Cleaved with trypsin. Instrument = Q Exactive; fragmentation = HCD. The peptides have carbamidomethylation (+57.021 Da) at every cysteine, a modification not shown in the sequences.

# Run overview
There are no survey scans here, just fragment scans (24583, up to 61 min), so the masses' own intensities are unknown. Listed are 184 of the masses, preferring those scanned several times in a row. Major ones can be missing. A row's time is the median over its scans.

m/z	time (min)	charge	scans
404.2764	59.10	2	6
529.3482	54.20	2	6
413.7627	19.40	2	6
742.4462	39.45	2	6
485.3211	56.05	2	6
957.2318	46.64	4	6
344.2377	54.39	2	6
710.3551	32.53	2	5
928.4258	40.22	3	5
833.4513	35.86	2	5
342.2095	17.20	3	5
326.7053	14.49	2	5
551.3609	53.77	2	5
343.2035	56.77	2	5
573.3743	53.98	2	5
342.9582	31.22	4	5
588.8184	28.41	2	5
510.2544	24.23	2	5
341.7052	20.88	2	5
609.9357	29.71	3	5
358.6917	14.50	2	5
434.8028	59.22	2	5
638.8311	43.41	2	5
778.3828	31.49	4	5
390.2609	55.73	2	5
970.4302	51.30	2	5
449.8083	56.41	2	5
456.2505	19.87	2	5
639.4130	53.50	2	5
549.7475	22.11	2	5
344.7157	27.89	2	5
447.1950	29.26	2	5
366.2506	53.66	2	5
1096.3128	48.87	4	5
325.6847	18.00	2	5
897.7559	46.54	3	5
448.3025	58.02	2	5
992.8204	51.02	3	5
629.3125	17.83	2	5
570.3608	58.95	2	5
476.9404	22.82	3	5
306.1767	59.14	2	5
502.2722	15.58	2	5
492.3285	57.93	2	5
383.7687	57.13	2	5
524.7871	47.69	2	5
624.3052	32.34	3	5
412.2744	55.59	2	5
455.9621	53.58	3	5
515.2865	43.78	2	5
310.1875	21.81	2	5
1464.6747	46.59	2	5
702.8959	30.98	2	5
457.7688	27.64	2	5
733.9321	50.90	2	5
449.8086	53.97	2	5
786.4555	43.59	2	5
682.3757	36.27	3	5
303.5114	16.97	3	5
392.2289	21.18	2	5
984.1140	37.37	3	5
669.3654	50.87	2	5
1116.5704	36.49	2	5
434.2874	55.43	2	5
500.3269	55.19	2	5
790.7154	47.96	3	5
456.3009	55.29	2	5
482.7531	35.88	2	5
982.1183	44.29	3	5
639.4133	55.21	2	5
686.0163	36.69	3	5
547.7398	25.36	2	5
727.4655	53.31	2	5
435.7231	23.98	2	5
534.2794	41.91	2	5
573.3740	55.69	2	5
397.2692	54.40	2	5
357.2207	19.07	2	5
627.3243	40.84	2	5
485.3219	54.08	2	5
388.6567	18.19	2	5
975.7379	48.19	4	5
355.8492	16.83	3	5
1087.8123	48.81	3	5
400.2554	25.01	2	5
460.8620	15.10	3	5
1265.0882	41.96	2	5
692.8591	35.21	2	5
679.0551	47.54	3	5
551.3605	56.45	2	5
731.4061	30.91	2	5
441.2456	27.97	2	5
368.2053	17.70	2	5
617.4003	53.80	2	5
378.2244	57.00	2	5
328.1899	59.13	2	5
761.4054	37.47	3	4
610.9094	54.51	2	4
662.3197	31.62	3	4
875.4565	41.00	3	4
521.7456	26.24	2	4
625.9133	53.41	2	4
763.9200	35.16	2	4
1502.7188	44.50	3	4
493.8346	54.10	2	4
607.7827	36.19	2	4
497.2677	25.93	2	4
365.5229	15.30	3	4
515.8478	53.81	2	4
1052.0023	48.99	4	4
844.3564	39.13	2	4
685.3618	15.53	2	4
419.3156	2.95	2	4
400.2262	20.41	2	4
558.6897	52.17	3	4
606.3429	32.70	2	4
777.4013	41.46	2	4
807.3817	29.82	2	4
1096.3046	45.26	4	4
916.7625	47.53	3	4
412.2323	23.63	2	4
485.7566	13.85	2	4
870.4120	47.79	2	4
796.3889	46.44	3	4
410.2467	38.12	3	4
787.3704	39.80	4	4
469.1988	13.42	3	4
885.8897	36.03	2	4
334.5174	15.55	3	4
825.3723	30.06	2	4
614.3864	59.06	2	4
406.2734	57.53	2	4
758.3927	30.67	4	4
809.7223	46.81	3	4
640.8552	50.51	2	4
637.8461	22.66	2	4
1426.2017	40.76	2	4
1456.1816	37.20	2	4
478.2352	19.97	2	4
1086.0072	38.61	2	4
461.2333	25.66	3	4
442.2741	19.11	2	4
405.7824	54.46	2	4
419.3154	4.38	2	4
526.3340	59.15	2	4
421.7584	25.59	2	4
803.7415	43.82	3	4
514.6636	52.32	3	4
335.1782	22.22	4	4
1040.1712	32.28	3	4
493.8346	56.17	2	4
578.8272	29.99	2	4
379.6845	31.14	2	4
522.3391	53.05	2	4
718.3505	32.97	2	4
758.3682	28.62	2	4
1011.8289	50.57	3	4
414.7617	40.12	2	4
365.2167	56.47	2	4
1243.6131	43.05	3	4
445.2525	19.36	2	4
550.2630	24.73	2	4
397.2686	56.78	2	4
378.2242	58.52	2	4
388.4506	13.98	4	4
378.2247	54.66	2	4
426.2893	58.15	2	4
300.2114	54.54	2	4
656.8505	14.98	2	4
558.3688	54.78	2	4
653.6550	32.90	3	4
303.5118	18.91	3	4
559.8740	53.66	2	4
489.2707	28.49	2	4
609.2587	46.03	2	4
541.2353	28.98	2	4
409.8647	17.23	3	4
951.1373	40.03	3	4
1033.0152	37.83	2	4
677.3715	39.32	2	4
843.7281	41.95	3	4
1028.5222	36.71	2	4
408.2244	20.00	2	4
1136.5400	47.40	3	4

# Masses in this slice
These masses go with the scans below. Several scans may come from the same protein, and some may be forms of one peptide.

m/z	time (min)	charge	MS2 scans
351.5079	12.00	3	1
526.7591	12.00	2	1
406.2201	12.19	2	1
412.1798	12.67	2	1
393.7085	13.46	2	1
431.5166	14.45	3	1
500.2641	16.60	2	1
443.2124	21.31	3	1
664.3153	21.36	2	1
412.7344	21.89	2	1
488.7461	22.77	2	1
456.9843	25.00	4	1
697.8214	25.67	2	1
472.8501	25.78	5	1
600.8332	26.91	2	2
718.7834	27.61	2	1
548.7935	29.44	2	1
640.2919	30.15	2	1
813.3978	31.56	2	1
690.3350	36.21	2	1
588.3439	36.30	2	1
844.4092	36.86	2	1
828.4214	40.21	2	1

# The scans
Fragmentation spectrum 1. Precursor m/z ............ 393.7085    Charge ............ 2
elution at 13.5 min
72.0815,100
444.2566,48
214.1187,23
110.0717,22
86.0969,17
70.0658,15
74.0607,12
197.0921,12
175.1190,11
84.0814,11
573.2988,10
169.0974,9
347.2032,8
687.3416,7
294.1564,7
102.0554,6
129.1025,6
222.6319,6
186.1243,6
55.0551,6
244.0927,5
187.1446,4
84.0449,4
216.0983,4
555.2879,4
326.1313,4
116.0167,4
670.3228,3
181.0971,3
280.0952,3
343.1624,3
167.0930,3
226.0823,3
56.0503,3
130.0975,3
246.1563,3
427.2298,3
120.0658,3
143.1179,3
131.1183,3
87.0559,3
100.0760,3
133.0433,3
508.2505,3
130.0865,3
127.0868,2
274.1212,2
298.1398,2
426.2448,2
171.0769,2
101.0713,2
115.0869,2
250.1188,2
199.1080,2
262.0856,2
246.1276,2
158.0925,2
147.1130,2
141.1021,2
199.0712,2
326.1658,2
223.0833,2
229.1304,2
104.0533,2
Fragment ions:
V immonium 72.0815
y4 444.2566
b2 214.1187
P immonium 70.0658
T immonium 74.0607
b2-NH3 197.0921
y1 175.1190
y5 573.2988
y3 347.2032
y6 687.3416
E immonium 102.0554
y4++ 222.6319
a2 186.1243
int NE 244.0927
E-H2O immonium 84.0449
int NE-CO 216.0983
y5-H2O 555.2879
b3-NH3 326.1313
int PT-H2O 181.0971
b3 343.1624
int NE-H2O 226.0823
y2 246.1563
y4-NH3 427.2298
N immonium 87.0559
y4-H2O 426.2448
int PT 199.1080
y1-NH3 158.0925
y2-NH3 229.1304
Top hit: VNEPTAR
Match probability: 99%

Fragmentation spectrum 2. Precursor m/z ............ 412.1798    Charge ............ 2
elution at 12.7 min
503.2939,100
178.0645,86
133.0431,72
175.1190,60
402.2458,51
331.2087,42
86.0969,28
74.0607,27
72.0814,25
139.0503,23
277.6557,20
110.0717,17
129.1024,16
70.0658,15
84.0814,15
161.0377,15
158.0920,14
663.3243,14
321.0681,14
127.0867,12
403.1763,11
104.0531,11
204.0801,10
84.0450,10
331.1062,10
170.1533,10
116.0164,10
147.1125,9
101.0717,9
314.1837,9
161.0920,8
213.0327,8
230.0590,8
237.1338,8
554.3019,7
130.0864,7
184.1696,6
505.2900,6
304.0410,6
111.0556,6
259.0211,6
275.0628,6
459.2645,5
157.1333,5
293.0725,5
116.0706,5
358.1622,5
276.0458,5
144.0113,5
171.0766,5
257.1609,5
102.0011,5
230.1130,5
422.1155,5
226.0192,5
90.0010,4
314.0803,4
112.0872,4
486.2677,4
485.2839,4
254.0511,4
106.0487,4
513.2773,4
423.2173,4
Fragment ions:
y5 503.2939
a1 133.0431
y1 175.1190
y4 402.2458
y3 331.2087
T immonium 74.0607
V immonium 72.0814
y1-NH3 158.0920
y6 663.3243
b2 321.0681
prec-H2O++ 403.1763
y3-NH3 314.1837
a2 293.0725
y2-NH3 257.1609
int TAG 230.1130
b3 422.1155
R-NH3 immonium 112.0872
y5-NH3 486.2677
y5-H2O 485.2839
Top hit: CCTAGVR
Match probability: 99%

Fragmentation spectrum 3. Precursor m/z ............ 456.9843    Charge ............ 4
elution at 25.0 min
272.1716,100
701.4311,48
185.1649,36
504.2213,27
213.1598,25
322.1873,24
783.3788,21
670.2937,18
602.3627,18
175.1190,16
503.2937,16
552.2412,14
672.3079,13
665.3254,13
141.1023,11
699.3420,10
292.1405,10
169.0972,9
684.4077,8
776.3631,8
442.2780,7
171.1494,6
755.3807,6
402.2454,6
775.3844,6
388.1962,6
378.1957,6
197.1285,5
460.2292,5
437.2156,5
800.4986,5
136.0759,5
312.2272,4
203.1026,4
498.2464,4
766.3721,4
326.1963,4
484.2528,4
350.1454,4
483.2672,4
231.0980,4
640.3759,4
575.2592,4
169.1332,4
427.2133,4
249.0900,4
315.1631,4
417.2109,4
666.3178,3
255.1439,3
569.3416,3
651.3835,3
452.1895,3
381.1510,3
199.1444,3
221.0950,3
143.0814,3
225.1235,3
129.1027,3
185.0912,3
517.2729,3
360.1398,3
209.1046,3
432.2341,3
Fragment ions:
y2 272.1716
int PGHPD 504.2213
b8 783.3788
b7 670.2937
y1 175.1190
int PGH 292.1405
a8 755.3807
y7 775.3844
y7++ 388.1962
int PAPGH 460.2292
b5 498.2464
y4 484.2528
int HPD 350.1454
b4 427.2133
y9+++ 315.1631
y2-NH3 255.1439
int HAGD 381.1510
Top hit: FAAHAGDLVPAPGHPDPR
Match probability: 99%

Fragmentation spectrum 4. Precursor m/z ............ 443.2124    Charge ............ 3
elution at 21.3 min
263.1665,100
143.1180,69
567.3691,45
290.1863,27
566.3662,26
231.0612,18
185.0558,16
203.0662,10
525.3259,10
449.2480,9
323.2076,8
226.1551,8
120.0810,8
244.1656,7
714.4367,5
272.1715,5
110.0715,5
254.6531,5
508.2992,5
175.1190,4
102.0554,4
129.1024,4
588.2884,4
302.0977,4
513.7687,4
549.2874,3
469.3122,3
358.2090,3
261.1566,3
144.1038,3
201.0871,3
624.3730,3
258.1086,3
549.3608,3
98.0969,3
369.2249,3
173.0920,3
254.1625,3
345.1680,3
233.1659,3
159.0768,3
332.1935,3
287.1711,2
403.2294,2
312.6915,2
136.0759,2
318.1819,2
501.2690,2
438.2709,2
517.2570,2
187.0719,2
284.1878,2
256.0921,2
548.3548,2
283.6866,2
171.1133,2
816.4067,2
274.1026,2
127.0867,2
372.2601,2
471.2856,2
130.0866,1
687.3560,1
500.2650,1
Fragment ions:
y4++ 263.1665
b2 231.0612
a2 203.0662
y4 525.3259
y8++ 449.2480
y2 272.1715
y4-NH3++ 254.6531
y4-NH3 508.2992
y1 175.1190
E immonium 102.0554
b3 302.0977
y9++ 513.7687
y10++ 549.2874
int AEG 258.1086
y2-H2O 254.1625
a3 274.1026
Top hit: DDAEGLSDPRPR
Match probability: 99%

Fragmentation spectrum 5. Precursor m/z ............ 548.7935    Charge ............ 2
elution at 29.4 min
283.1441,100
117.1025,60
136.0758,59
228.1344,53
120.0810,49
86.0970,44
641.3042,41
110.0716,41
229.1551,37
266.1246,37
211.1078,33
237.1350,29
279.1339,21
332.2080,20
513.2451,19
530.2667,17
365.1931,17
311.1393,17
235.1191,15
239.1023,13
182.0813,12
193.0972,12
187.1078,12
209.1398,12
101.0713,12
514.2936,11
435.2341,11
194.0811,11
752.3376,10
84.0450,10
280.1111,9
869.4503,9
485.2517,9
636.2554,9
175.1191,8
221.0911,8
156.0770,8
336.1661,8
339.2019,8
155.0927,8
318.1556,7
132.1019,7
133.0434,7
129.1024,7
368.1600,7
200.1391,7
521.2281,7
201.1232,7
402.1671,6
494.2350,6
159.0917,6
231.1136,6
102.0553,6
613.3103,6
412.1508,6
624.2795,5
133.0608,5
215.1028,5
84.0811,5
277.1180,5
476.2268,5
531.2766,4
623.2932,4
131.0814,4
Fragment ions: no assignments
Top hit: unidentified

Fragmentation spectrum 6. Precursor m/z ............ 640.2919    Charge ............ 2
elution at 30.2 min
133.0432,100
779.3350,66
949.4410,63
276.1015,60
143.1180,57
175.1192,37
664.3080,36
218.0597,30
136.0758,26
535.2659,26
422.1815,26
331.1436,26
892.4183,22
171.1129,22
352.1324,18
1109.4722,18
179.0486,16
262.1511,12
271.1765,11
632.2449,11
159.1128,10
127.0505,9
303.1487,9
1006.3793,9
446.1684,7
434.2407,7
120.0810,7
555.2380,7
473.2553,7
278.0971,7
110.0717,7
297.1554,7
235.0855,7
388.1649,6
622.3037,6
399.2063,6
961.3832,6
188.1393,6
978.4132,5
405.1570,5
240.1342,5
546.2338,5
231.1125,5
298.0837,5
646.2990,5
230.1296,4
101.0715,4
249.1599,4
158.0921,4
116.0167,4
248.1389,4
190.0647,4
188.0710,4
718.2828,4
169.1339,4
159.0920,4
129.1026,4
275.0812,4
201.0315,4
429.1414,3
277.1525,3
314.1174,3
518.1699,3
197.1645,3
Fragment ions:
C(cam) immonium 133.0432
y6 779.3350
y8 949.4410
a2 143.1180
y1 175.1192
y5 664.3080
int CG 218.0597
y4 535.2659
y3 422.1815
b3 331.1436
y7 892.4183
b2 171.1129
y9 1109.4722
y2 262.1511
a3 303.1487
int CGLD 446.1684
y9++ 555.2380
b4 388.1649
y3-NH3 405.1570
y9-H2O++ 546.2338
y5-H2O 646.2990
y1-NH3 158.0921
int CG-CO 190.0647
Top hit: GLCGLDELCSR
Match probability: 99%

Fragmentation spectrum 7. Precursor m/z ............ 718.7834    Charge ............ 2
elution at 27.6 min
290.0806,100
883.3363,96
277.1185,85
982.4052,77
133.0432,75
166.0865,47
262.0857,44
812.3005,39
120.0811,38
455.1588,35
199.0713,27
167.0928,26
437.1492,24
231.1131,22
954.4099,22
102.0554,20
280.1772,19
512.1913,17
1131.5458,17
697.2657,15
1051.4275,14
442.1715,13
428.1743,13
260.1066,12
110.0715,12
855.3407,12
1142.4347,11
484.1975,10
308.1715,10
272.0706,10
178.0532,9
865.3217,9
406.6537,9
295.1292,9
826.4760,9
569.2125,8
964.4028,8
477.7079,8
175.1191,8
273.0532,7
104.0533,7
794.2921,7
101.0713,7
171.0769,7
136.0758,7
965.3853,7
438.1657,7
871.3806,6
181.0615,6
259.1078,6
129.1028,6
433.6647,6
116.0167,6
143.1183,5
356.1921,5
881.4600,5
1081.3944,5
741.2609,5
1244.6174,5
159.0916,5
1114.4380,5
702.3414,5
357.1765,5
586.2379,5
Fragment ions:
int CE 290.0806
b9 883.3363
y2-H2O 277.1185
b10 982.4052
C(cam) immonium 133.0432
y1 166.0865
int CE-CO 262.0857
b8 812.3005
F immonium 120.0811
y3 455.1588
y3-H2O 437.1492
a10 954.4099
E immonium 102.0554
b5 512.1913
b7 697.2657
b9++ 442.1715
b3 260.1066
H immonium 110.0715
a9 855.3407
b11 1142.4347
a5 484.1975
int CE-H2O 272.0706
b9-H2O 865.3217
b8++ 406.6537
y2 295.1292
b6 569.2125
b10-H2O 964.4028
M immonium 104.0533
b8-H2O 794.2921
a2 101.0713
b10-NH3 965.3853
a11 1114.4380
Top hit: AGMDHGQDAVCEF
Match probability: 99%

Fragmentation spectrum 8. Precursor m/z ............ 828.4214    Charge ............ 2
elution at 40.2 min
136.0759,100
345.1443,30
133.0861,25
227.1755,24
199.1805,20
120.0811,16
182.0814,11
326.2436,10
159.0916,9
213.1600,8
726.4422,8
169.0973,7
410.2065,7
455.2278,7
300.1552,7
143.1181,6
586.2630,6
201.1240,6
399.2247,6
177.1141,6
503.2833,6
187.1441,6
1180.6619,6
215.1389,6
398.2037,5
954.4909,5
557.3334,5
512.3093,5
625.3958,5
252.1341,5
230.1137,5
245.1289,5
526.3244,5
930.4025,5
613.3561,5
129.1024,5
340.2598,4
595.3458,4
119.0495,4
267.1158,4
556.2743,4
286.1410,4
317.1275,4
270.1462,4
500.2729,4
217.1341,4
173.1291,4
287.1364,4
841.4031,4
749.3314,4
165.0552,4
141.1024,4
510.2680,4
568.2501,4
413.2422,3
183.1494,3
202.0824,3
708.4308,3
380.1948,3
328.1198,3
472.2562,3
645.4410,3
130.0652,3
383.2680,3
Fragment ions:
Y immonium 136.0759
y2 345.1443
b2 227.1755
a2 199.1805
y1 182.0814
b7 726.4422
int PA 169.0973
int PATQG 455.2278
int IGE 300.1552
int PATQGM 586.2630
int VT 201.1240
int IGEV 399.2247
b12 1180.6619
int PATQ 398.2037
b6 625.3958
int TPA-H2O 252.1341
int TQ 230.1137
b5 526.3244
y8 930.4025
b3 340.2598
int GEV 286.1410
int QGM 317.1275
int TPA 270.1462
int VT-CO 173.1291
int TQG 287.1364
int PA-CO 141.1024
int IIGE 413.2422
b7-H2O 708.4308
Top hit: LIIGEVTPATQGMYY
Match probability: 99%

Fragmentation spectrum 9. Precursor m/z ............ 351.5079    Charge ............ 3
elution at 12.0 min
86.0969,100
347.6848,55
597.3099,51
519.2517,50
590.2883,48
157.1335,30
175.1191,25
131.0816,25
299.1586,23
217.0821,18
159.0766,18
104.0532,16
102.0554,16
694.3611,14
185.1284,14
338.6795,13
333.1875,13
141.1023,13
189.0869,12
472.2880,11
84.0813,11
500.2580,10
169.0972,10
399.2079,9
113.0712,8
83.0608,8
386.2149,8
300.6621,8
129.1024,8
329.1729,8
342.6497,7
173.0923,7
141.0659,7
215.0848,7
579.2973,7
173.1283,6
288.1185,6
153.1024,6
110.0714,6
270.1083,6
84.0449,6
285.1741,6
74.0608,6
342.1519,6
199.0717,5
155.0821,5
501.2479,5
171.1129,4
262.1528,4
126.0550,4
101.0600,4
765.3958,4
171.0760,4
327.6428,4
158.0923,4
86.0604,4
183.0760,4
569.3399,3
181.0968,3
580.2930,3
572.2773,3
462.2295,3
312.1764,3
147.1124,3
Fragment ions:
y6++ 347.6848
y5 597.3099
y1 175.1191
a2 131.0816
y5++ 299.1586
b2 159.0766
E immonium 102.0554
y6 694.3611
y6-H2O++ 338.6795
y4 500.2580
y3 399.2079
b2-H2O 141.0659
y5-H2O 579.2973
b3 288.1185
H immonium 110.0714
b3-H2O 270.1083
E-H2O immonium 84.0449
T immonium 74.0608
y7 765.3958
y1-NH3 158.0923
y2 312.1764
Top hit: ASEAPPTSHR
Match probability: 99%

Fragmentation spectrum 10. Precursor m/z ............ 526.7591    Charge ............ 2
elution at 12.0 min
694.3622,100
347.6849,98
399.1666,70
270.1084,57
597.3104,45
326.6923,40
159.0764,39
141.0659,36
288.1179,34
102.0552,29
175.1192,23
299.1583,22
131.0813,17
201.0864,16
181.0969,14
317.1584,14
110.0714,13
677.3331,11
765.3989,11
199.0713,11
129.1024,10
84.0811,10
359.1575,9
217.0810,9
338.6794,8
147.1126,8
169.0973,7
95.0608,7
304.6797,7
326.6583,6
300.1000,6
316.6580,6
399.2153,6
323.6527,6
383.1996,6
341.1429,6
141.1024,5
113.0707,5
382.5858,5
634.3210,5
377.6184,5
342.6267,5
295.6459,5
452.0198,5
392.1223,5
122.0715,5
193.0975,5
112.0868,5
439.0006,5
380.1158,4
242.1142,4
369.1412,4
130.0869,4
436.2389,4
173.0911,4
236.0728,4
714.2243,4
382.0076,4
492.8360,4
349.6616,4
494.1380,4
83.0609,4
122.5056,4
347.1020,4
Same neutral mass as scan 9, in a different charge state and at about the same time. Recurring here: that scan's b2, b3, y1, y5, y5++, y6, y6++ and y7.
Fragment ions:
y6 694.3622
y6++ 347.6849
b3-H2O 270.1084
y5 597.3104
b2 159.0764
b2-H2O 141.0659
b3 288.1179
E immonium 102.0552
y1 175.1192
y5++ 299.1583
a2 131.0813
int EA 201.0864
H immonium 110.0714
y6-NH3 677.3331
y7 765.3989
int SE-H2O 199.0713
b4 359.1575
int SE 217.0810
y6-H2O++ 338.6794
int AP 169.0973
y7++ 383.1996
b4-H2O 341.1429
int AP-CO 141.1024
R-NH3 immonium 112.0868
int EA-CO 173.0911
Top hit: ASEAPPTSHR
Match probability: 98%

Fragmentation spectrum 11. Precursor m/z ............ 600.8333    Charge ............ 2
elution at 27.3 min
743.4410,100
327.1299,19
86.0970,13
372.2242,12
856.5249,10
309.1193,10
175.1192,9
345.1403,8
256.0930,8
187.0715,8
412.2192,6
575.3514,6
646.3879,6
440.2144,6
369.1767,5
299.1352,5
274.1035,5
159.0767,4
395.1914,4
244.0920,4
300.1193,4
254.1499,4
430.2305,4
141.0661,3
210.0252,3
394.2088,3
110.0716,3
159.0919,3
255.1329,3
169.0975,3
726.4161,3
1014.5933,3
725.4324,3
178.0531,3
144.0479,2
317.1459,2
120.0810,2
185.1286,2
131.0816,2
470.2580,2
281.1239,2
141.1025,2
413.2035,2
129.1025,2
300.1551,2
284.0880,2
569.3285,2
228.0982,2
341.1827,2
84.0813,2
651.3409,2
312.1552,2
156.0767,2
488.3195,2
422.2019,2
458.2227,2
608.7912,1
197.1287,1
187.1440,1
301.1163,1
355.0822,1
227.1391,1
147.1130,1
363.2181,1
Fragment ions:
y7 743.4410
b4-H2O 327.1299
L/I immonium 86.0970
y7++ 372.2242
y8 856.5249
y1 175.1192
b4 345.1403
int DGT-H2O 256.0930
b2 187.0715
y5 575.3514
y6 646.3879
b5-H2O 440.2144
int DGT 274.1035
a2 159.0767
b3 244.0920
a5 430.2305
int PA 169.0975
y7-NH3 726.4161
y10 1014.5933
y7-H2O 725.4324
a4 317.1459
int PASTL 470.2580
int PA-CO 141.1025
int PASTLV 569.3285
y4 488.3195
b5 458.2227
y7-H2O++ 363.2181
Top hit: ADGTLPASTLVR
Match probability: 99%

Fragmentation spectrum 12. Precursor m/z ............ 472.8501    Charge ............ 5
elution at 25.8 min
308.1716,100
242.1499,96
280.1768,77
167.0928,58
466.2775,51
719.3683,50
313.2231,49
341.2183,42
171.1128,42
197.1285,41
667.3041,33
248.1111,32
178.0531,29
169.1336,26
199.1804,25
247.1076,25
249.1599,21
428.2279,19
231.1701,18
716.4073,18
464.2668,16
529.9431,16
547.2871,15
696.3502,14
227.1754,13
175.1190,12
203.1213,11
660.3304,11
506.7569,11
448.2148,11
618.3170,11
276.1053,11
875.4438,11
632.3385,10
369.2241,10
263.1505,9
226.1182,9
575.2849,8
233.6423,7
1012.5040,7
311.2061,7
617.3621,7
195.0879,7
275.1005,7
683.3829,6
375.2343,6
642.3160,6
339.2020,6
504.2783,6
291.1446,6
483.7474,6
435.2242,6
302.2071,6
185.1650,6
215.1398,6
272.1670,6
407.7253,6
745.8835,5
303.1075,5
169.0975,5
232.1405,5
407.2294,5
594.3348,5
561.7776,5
Fragment ions:
y4 466.2775
b2-H2O 197.1285
y14+++ 529.9431
y12++ 696.3502
y1 175.1190
b7 660.3304
y9++ 506.7569
y8 875.4438
a7 632.3385
y3 369.2241
y10++ 575.2849
y4++ 233.6423
y9 1012.5040
b4 435.2242
b2 215.1398
y13++ 745.8835
a4 407.2294
y5 594.3348
Top hit: LTGYPAGIPVLEHHGSHQPPPR
Match probability: 99%

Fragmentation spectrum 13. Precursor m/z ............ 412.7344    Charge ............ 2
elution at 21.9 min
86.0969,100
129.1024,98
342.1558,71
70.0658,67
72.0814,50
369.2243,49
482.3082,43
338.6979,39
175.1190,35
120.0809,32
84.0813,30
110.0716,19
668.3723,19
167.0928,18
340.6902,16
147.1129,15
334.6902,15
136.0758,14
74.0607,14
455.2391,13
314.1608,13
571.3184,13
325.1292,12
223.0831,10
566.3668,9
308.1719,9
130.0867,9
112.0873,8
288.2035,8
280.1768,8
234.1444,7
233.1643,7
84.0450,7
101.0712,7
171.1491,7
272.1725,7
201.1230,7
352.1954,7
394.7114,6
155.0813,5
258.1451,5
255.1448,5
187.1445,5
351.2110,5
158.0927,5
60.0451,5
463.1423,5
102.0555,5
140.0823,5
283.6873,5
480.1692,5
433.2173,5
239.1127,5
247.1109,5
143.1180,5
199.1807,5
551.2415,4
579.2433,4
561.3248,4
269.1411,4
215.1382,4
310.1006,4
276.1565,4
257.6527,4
Fragment ions: no assignments
Top hit: no peptide assigned

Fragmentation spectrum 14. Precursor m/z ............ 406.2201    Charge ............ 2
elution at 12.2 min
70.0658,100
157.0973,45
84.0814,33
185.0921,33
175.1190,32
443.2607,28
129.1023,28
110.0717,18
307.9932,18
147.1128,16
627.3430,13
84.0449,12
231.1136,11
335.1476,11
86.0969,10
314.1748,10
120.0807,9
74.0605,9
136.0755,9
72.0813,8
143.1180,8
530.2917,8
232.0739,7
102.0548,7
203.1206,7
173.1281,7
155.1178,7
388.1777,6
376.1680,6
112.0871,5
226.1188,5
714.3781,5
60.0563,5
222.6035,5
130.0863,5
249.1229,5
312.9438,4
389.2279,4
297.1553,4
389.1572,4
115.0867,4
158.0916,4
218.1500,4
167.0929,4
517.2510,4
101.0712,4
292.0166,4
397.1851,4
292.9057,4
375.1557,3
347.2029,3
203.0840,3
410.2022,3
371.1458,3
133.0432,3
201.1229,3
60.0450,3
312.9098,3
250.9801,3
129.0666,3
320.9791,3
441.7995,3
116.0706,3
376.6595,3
Fragment ions:
P immonium 70.0658
a2 157.0973
K-NH3 immonium 84.0814
b2 185.0921
y5 443.2607
y1-H2O 129.1023
y1 147.1128
y7 627.3430
y7++ 314.1748
y6 530.2917
int PGA 226.1188
y8 714.3781
y1-NH3 130.0863
int PGAA 297.1553
y2 218.1500
int GA-CO 101.0712
int PSPGA 410.2022
y2-NH3 201.1229
S immonium 60.0450
int GA 129.0666
Top hit: PSPSPGAAK
Match probability: 99%

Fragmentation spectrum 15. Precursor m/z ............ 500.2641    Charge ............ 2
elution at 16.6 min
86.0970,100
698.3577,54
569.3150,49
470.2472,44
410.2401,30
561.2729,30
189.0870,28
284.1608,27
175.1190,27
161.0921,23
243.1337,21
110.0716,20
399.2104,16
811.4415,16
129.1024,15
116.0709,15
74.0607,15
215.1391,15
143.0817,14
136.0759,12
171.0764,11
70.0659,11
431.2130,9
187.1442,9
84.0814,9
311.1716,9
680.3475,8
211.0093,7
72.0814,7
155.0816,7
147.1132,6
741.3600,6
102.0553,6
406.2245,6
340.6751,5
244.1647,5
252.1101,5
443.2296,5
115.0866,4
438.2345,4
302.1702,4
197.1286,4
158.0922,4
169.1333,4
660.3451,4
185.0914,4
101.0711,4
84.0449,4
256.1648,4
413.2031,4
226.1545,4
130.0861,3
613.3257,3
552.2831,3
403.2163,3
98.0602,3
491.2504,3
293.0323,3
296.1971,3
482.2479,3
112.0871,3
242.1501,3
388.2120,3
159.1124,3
Fragment ions:
L/I immonium 86.0970
y6 698.3577
y5 569.3150
y4 470.2472
b2 189.0870
b3-H2O 284.1608
y1 175.1190
a2 161.0921
int IE 243.1337
H immonium 110.0716
y3 399.2104
y7 811.4415
T immonium 74.0607
int TI 215.1391
b2-H2O 171.0764
b4 431.2130
int TI-CO 187.1442
y6-H2O 680.3475
V immonium 72.0814
E immonium 102.0553
y7++ 406.2245
y6-H2O++ 340.6751
b3 302.1702
int TI-H2O 197.1286
y1-NH3 158.0922
E-H2O immonium 84.0449
y5-NH3 552.2831
a4 403.2163
R-NH3 immonium 112.0871
Top hit: STIEVASHR
Match probability: 99%

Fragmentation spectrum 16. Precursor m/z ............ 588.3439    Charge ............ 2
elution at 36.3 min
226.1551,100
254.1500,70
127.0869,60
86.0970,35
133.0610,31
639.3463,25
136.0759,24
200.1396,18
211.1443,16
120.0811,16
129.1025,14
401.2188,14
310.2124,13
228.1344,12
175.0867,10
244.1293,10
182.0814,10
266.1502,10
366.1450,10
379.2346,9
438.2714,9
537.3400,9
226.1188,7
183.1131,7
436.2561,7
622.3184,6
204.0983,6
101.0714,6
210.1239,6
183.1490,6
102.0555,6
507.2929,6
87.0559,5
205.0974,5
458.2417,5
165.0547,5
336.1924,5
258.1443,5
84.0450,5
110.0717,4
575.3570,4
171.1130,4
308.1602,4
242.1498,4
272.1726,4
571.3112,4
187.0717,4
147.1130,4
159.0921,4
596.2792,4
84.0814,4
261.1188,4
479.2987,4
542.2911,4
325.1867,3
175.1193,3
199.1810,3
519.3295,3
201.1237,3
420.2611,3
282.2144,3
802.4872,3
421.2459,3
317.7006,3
Fragment ions:
L/I immonium 86.0970
y1 133.0610
y7 639.3463
a2 200.1396
int VPL 310.2124
b2 228.1344
int PPA 266.1502
int PPAL 379.2346
b4 438.2714
b5 537.3400
int PPALG 436.2561
y7-NH3 622.3184
y2 204.0983
a1 101.0714
b2-H2O 210.1239
int PPALGA 507.2929
N immonium 87.0559
Q-NH3 immonium 84.0450
int PLVPPA 575.3570
b3-NH3 308.1602
int ALG 242.1498
y2-NH3 187.0717
y3 261.1188
y6 542.2911
b3 325.1867
b5-H2O 519.3295
b4-H2O 420.2611
b8 802.4872
b4-NH3 421.2459
Top hit: QVPLVPPALGAN
Match probability: 99%

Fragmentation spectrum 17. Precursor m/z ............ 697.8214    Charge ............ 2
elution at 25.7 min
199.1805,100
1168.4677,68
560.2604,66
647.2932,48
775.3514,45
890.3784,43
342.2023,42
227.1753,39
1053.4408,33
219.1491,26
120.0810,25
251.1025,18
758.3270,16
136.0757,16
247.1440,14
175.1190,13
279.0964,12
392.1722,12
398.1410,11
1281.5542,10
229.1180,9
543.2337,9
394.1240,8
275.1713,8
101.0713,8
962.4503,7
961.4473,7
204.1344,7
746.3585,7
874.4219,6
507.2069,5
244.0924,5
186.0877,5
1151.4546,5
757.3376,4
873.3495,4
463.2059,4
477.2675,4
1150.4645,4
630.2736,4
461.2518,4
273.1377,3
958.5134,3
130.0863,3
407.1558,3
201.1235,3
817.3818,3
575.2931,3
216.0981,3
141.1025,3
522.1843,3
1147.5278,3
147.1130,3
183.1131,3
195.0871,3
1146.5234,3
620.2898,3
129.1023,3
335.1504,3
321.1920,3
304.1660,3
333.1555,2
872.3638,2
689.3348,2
Fragment ions:
a2 199.1805
y10 1168.4677
y5 560.2604
y6 647.2932
y7 775.3514
y8 890.3784
b3 342.2023
b2 227.1753
y9 1053.4408
int DY-CO 251.1025
y7-NH3 758.3270
Y immonium 136.0757
y1 175.1190
int DY 279.0964
y3 392.1722
y11 1281.5542
int LD 229.1180
y5-NH3 543.2337
int DYD 394.1240
Q immonium 101.0713
int LDYD 507.2069
int DQ 244.0924
y7-H2O 757.3376
y8-NH3 873.3495
y4 463.2059
y10-H2O 1150.4645
int YDQ 407.1558
int LD-CO 201.1235
int QS 216.0981
int DYDQ 522.1843
b5 620.2898
y2 335.1504
y8-H2O 872.3638
Top hit: ILDYDQSPAGCR
Match probability: 99%

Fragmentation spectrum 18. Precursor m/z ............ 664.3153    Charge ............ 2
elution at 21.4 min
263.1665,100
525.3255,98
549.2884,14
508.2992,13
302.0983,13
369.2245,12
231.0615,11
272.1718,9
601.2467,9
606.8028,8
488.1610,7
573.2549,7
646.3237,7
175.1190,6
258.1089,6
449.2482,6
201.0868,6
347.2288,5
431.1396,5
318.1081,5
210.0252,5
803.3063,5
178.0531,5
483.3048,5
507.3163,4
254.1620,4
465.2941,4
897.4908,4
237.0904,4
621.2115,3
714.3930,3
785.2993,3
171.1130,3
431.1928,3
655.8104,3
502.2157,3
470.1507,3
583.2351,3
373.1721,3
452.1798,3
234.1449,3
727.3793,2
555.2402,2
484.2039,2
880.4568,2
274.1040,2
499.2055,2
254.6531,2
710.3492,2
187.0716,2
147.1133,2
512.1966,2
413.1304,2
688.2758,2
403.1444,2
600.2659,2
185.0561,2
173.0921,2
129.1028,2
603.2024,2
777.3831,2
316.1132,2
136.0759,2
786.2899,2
Same neutral mass as scan 4, at another charge and at about the same time. Recurring here: scan 4's b2, b3, y1, y2, y4, y8++ and y10++.
Fragment ions:
y4 525.3255
y10++ 549.2884
y4-NH3 508.2992
b3 302.0983
b2 231.0615
y2 272.1718
b6 601.2467
y11++ 606.8028
b5 488.1610
a6 573.2549
y1 175.1190
int AEG 258.1089
y8++ 449.2482
int AE 201.0868
b4 431.1396
b8 803.3063
y4-H2O 507.3163
y2-H2O 254.1620
y8 897.4908
b8-H2O 785.2993
int GL 171.1130
b5-H2O 470.1507
b6-H2O 583.2351
int GLSD 373.1721
y6 727.3793
y8-NH3 880.4568
a3 274.1040
int DA 187.0716
b4-H2O 413.1304
b7 688.2758
a4 403.1444
int AE-CO 173.0921
int DAE 316.1132
Top hit: DDAEGLSDPRPR
Match probability: 99%

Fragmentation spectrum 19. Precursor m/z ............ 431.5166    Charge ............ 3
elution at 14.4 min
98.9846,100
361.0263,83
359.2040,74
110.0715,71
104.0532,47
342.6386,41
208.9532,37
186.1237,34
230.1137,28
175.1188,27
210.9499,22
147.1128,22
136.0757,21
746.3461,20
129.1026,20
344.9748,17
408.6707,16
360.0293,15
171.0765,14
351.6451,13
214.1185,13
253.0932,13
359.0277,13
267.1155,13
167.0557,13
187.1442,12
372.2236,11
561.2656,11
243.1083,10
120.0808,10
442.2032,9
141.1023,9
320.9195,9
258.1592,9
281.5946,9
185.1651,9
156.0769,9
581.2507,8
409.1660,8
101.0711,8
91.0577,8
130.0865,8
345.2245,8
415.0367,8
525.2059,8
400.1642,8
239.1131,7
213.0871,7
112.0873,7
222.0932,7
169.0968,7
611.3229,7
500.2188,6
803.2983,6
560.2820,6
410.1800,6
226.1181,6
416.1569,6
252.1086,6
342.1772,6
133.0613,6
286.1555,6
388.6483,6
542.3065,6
Fragment ions:
y3 359.2040
H immonium 110.0715
M immonium 104.0532
y1 175.1188
Y immonium 136.0757
y7 746.3461
a2 267.1155
y5 561.2656
y8++ 442.2032
y10++ 581.2507
Q immonium 101.0711
R-NH3 immonium 112.0873
int HGQS 410.1800
int YDH 416.1569
y3-NH3 342.1772
Top hit: MYDHGQSDPSR
Match probability: 99%

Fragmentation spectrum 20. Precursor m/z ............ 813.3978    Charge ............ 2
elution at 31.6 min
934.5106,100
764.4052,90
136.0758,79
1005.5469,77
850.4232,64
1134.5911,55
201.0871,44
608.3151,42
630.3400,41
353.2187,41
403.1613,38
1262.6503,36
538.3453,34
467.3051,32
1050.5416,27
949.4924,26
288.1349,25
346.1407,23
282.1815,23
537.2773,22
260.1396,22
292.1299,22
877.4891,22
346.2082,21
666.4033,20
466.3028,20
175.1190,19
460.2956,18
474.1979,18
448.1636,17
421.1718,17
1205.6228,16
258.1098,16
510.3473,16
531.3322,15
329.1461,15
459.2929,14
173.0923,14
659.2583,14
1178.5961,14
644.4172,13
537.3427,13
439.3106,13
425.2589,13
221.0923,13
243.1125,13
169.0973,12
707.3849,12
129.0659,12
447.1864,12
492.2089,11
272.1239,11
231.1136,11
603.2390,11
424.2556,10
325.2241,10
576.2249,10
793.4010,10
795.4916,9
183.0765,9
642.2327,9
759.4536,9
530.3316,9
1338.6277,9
Fragment ions:
y10 934.5106
y8 764.4052
Y immonium 136.0758
y11 1005.5469
y12 1134.5911
b2 201.0871
y6 608.3151
b4-H2O 403.1613
y14 1262.6503
b3-H2O 346.1407
y5 537.2773
int AYG 292.1299
y9 877.4891
y1 175.1190
b5-H2O 474.1979
b4 421.1718
y13 1205.6228
int GAE 258.1098
int GAEA 329.1461
a2 173.0923
int YG 221.0923
y7 707.3849
int GA 129.0659
b5 492.2089
int AEA 272.1239
b6-H2O 603.2390
b2-H2O 183.0765
Top hit: EAYGAEAGLGVAGTGFR
Match probability: 99%

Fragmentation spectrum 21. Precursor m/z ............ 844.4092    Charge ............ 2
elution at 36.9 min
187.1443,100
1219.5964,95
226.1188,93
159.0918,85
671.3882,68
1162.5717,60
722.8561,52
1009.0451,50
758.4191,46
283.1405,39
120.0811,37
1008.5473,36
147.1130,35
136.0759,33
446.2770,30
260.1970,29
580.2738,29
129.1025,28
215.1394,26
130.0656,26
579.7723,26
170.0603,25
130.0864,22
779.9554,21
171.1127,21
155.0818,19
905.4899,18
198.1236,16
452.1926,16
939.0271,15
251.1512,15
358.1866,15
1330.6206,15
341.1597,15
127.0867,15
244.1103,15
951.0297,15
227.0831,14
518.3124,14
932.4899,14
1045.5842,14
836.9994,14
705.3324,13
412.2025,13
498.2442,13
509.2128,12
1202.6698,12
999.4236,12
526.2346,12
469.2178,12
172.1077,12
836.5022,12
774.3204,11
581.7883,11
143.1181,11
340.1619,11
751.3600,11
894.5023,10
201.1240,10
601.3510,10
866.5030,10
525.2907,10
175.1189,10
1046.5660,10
Fragment ions:
y10 1219.5964
int PQ 226.1188
W immonium 159.0918
y5 671.3882
y9 1162.5717
y12++ 722.8561
y6 758.4191
int GPQ 283.1405
F immonium 120.0811
y1 147.1130
y3 446.2770
y2 260.1970
y1-H2O 129.1025
y1-NH3 130.0864
int GP 155.0818
y7 905.4899
int PQ-CO 198.1236
b4-NH3 452.1926
y11-NH3 1330.6206
b3 341.1597
int GP-CO 127.0867
b2 244.1103
b5-NH3 509.2128
b9-H2O 999.4236
b4 469.2178
y9++ 581.7883
int GPQG 340.1619
y13++ 751.3600
Top hit: WGPQGPCFSPQWLK
Match probability: 99%

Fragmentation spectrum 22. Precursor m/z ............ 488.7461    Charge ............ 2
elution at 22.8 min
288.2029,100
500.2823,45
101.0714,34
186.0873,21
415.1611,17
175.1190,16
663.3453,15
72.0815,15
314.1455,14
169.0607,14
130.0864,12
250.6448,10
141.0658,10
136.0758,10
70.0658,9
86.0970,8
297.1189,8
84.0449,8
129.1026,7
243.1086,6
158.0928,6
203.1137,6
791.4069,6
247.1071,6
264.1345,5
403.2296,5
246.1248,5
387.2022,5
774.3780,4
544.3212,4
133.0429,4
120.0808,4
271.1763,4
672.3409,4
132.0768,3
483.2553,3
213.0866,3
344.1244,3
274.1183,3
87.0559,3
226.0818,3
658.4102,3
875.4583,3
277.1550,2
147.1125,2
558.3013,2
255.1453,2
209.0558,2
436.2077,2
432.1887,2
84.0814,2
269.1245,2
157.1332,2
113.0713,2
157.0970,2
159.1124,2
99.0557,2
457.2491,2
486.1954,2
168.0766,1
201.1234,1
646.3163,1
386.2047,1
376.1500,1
Fragment ions:
y2 288.2029
y4 500.2823
Q immonium 101.0714
b2 186.0873
y1 175.1190
y5 663.3453
b3 314.1455
b2-NH3 169.0607
y4++ 250.6448
Y immonium 136.0758
P immonium 70.0658
L/I immonium 86.0970
b3-NH3 297.1189
Q-NH3 immonium 84.0449
int NQ 243.1086
a2 158.0928
y6 791.4069
y3 403.2296
y6-H2O++ 387.2022
y6-NH3 774.3780
y2-NH3 271.1763
y4-NH3 483.2553
int PD 213.0866
N immonium 87.0559
b2-H2O 168.0766
y5-NH3 646.3163
y3-NH3 386.2047
int YPD 376.1500
Top hit: ANQYPDLR
Match probability: 99%

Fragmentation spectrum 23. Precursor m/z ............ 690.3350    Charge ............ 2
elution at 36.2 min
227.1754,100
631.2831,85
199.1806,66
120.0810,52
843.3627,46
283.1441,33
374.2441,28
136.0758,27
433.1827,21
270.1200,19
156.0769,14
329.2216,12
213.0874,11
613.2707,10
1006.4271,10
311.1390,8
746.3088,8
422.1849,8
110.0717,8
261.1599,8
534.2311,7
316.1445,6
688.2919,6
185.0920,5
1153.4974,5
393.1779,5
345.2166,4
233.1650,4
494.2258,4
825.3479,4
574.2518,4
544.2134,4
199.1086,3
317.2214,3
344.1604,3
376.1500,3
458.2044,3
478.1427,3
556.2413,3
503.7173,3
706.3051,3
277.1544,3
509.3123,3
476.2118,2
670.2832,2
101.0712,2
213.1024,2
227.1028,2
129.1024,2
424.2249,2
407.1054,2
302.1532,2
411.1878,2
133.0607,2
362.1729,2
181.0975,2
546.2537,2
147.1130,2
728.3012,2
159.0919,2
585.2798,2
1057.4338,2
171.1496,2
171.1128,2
Fragment ions:
b2 227.1754
y6 631.2831
a2 199.1806
F immonium 120.0810
y8 843.3627
int FY-CO 283.1441
b3 374.2441
Y immonium 136.0758
y4 433.1827
y3 270.1200
y1 156.0769
int PD 213.0874
y6-H2O 613.2707
y9 1006.4271
int FY 311.1390
y7 746.3088
y8++ 422.1849
H immonium 110.0717
int LF 261.1599
y5 534.2311
y6++ 316.1445
int PD-CO 185.0920
y10 1153.4974
int LF-CO 233.1650
y8-H2O 825.3479
int PDPTY 574.2518
int PT 199.1086
int PTY-H2O 344.1604
int YPD 376.1500
y9++ 503.7173
int PTYGG 476.2118
int LFY 424.2249
int PDPT 411.1878
int PTY 362.1729
int PT-H2O 181.0975
y7-H2O 728.3012
int PT-CO 171.1128
Top hit: LLFYPDPTYGGH
Match probability: 99%

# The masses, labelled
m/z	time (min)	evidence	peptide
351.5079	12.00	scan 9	ASEAPPTSHR
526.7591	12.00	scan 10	ASEAPPTSHR
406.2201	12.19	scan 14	PSPSPGAAK
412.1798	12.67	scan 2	CCTAGVR
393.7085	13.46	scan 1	VNEPTAR
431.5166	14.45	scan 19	MYDHGQSDPSR
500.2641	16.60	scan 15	STIEVASHR
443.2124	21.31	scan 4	DDAEGLSDPRPR
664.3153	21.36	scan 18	DDAEGLSDPRPR
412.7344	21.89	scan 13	unknown
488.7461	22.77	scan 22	ANQYPDLR
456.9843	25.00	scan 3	FAAHAGDLVPAPGHPDPR
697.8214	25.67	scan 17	ILDYDQSPAGCR
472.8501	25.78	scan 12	LTGYPAGIPVLEHHGSHQPPPR
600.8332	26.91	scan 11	ADGTLPASTLVR
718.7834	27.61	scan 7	AGMDHGQDAVCEF
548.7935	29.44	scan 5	unknown
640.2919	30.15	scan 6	GLCGLDELCSR
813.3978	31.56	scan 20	EAYGAEAGLGVAGTGFR
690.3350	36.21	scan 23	LLFYPDPTYGGH
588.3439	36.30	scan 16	QVPLVPPALGAN
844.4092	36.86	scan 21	WGPQGPCFSPQWLK
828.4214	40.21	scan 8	LIIGEVTPATQGMYY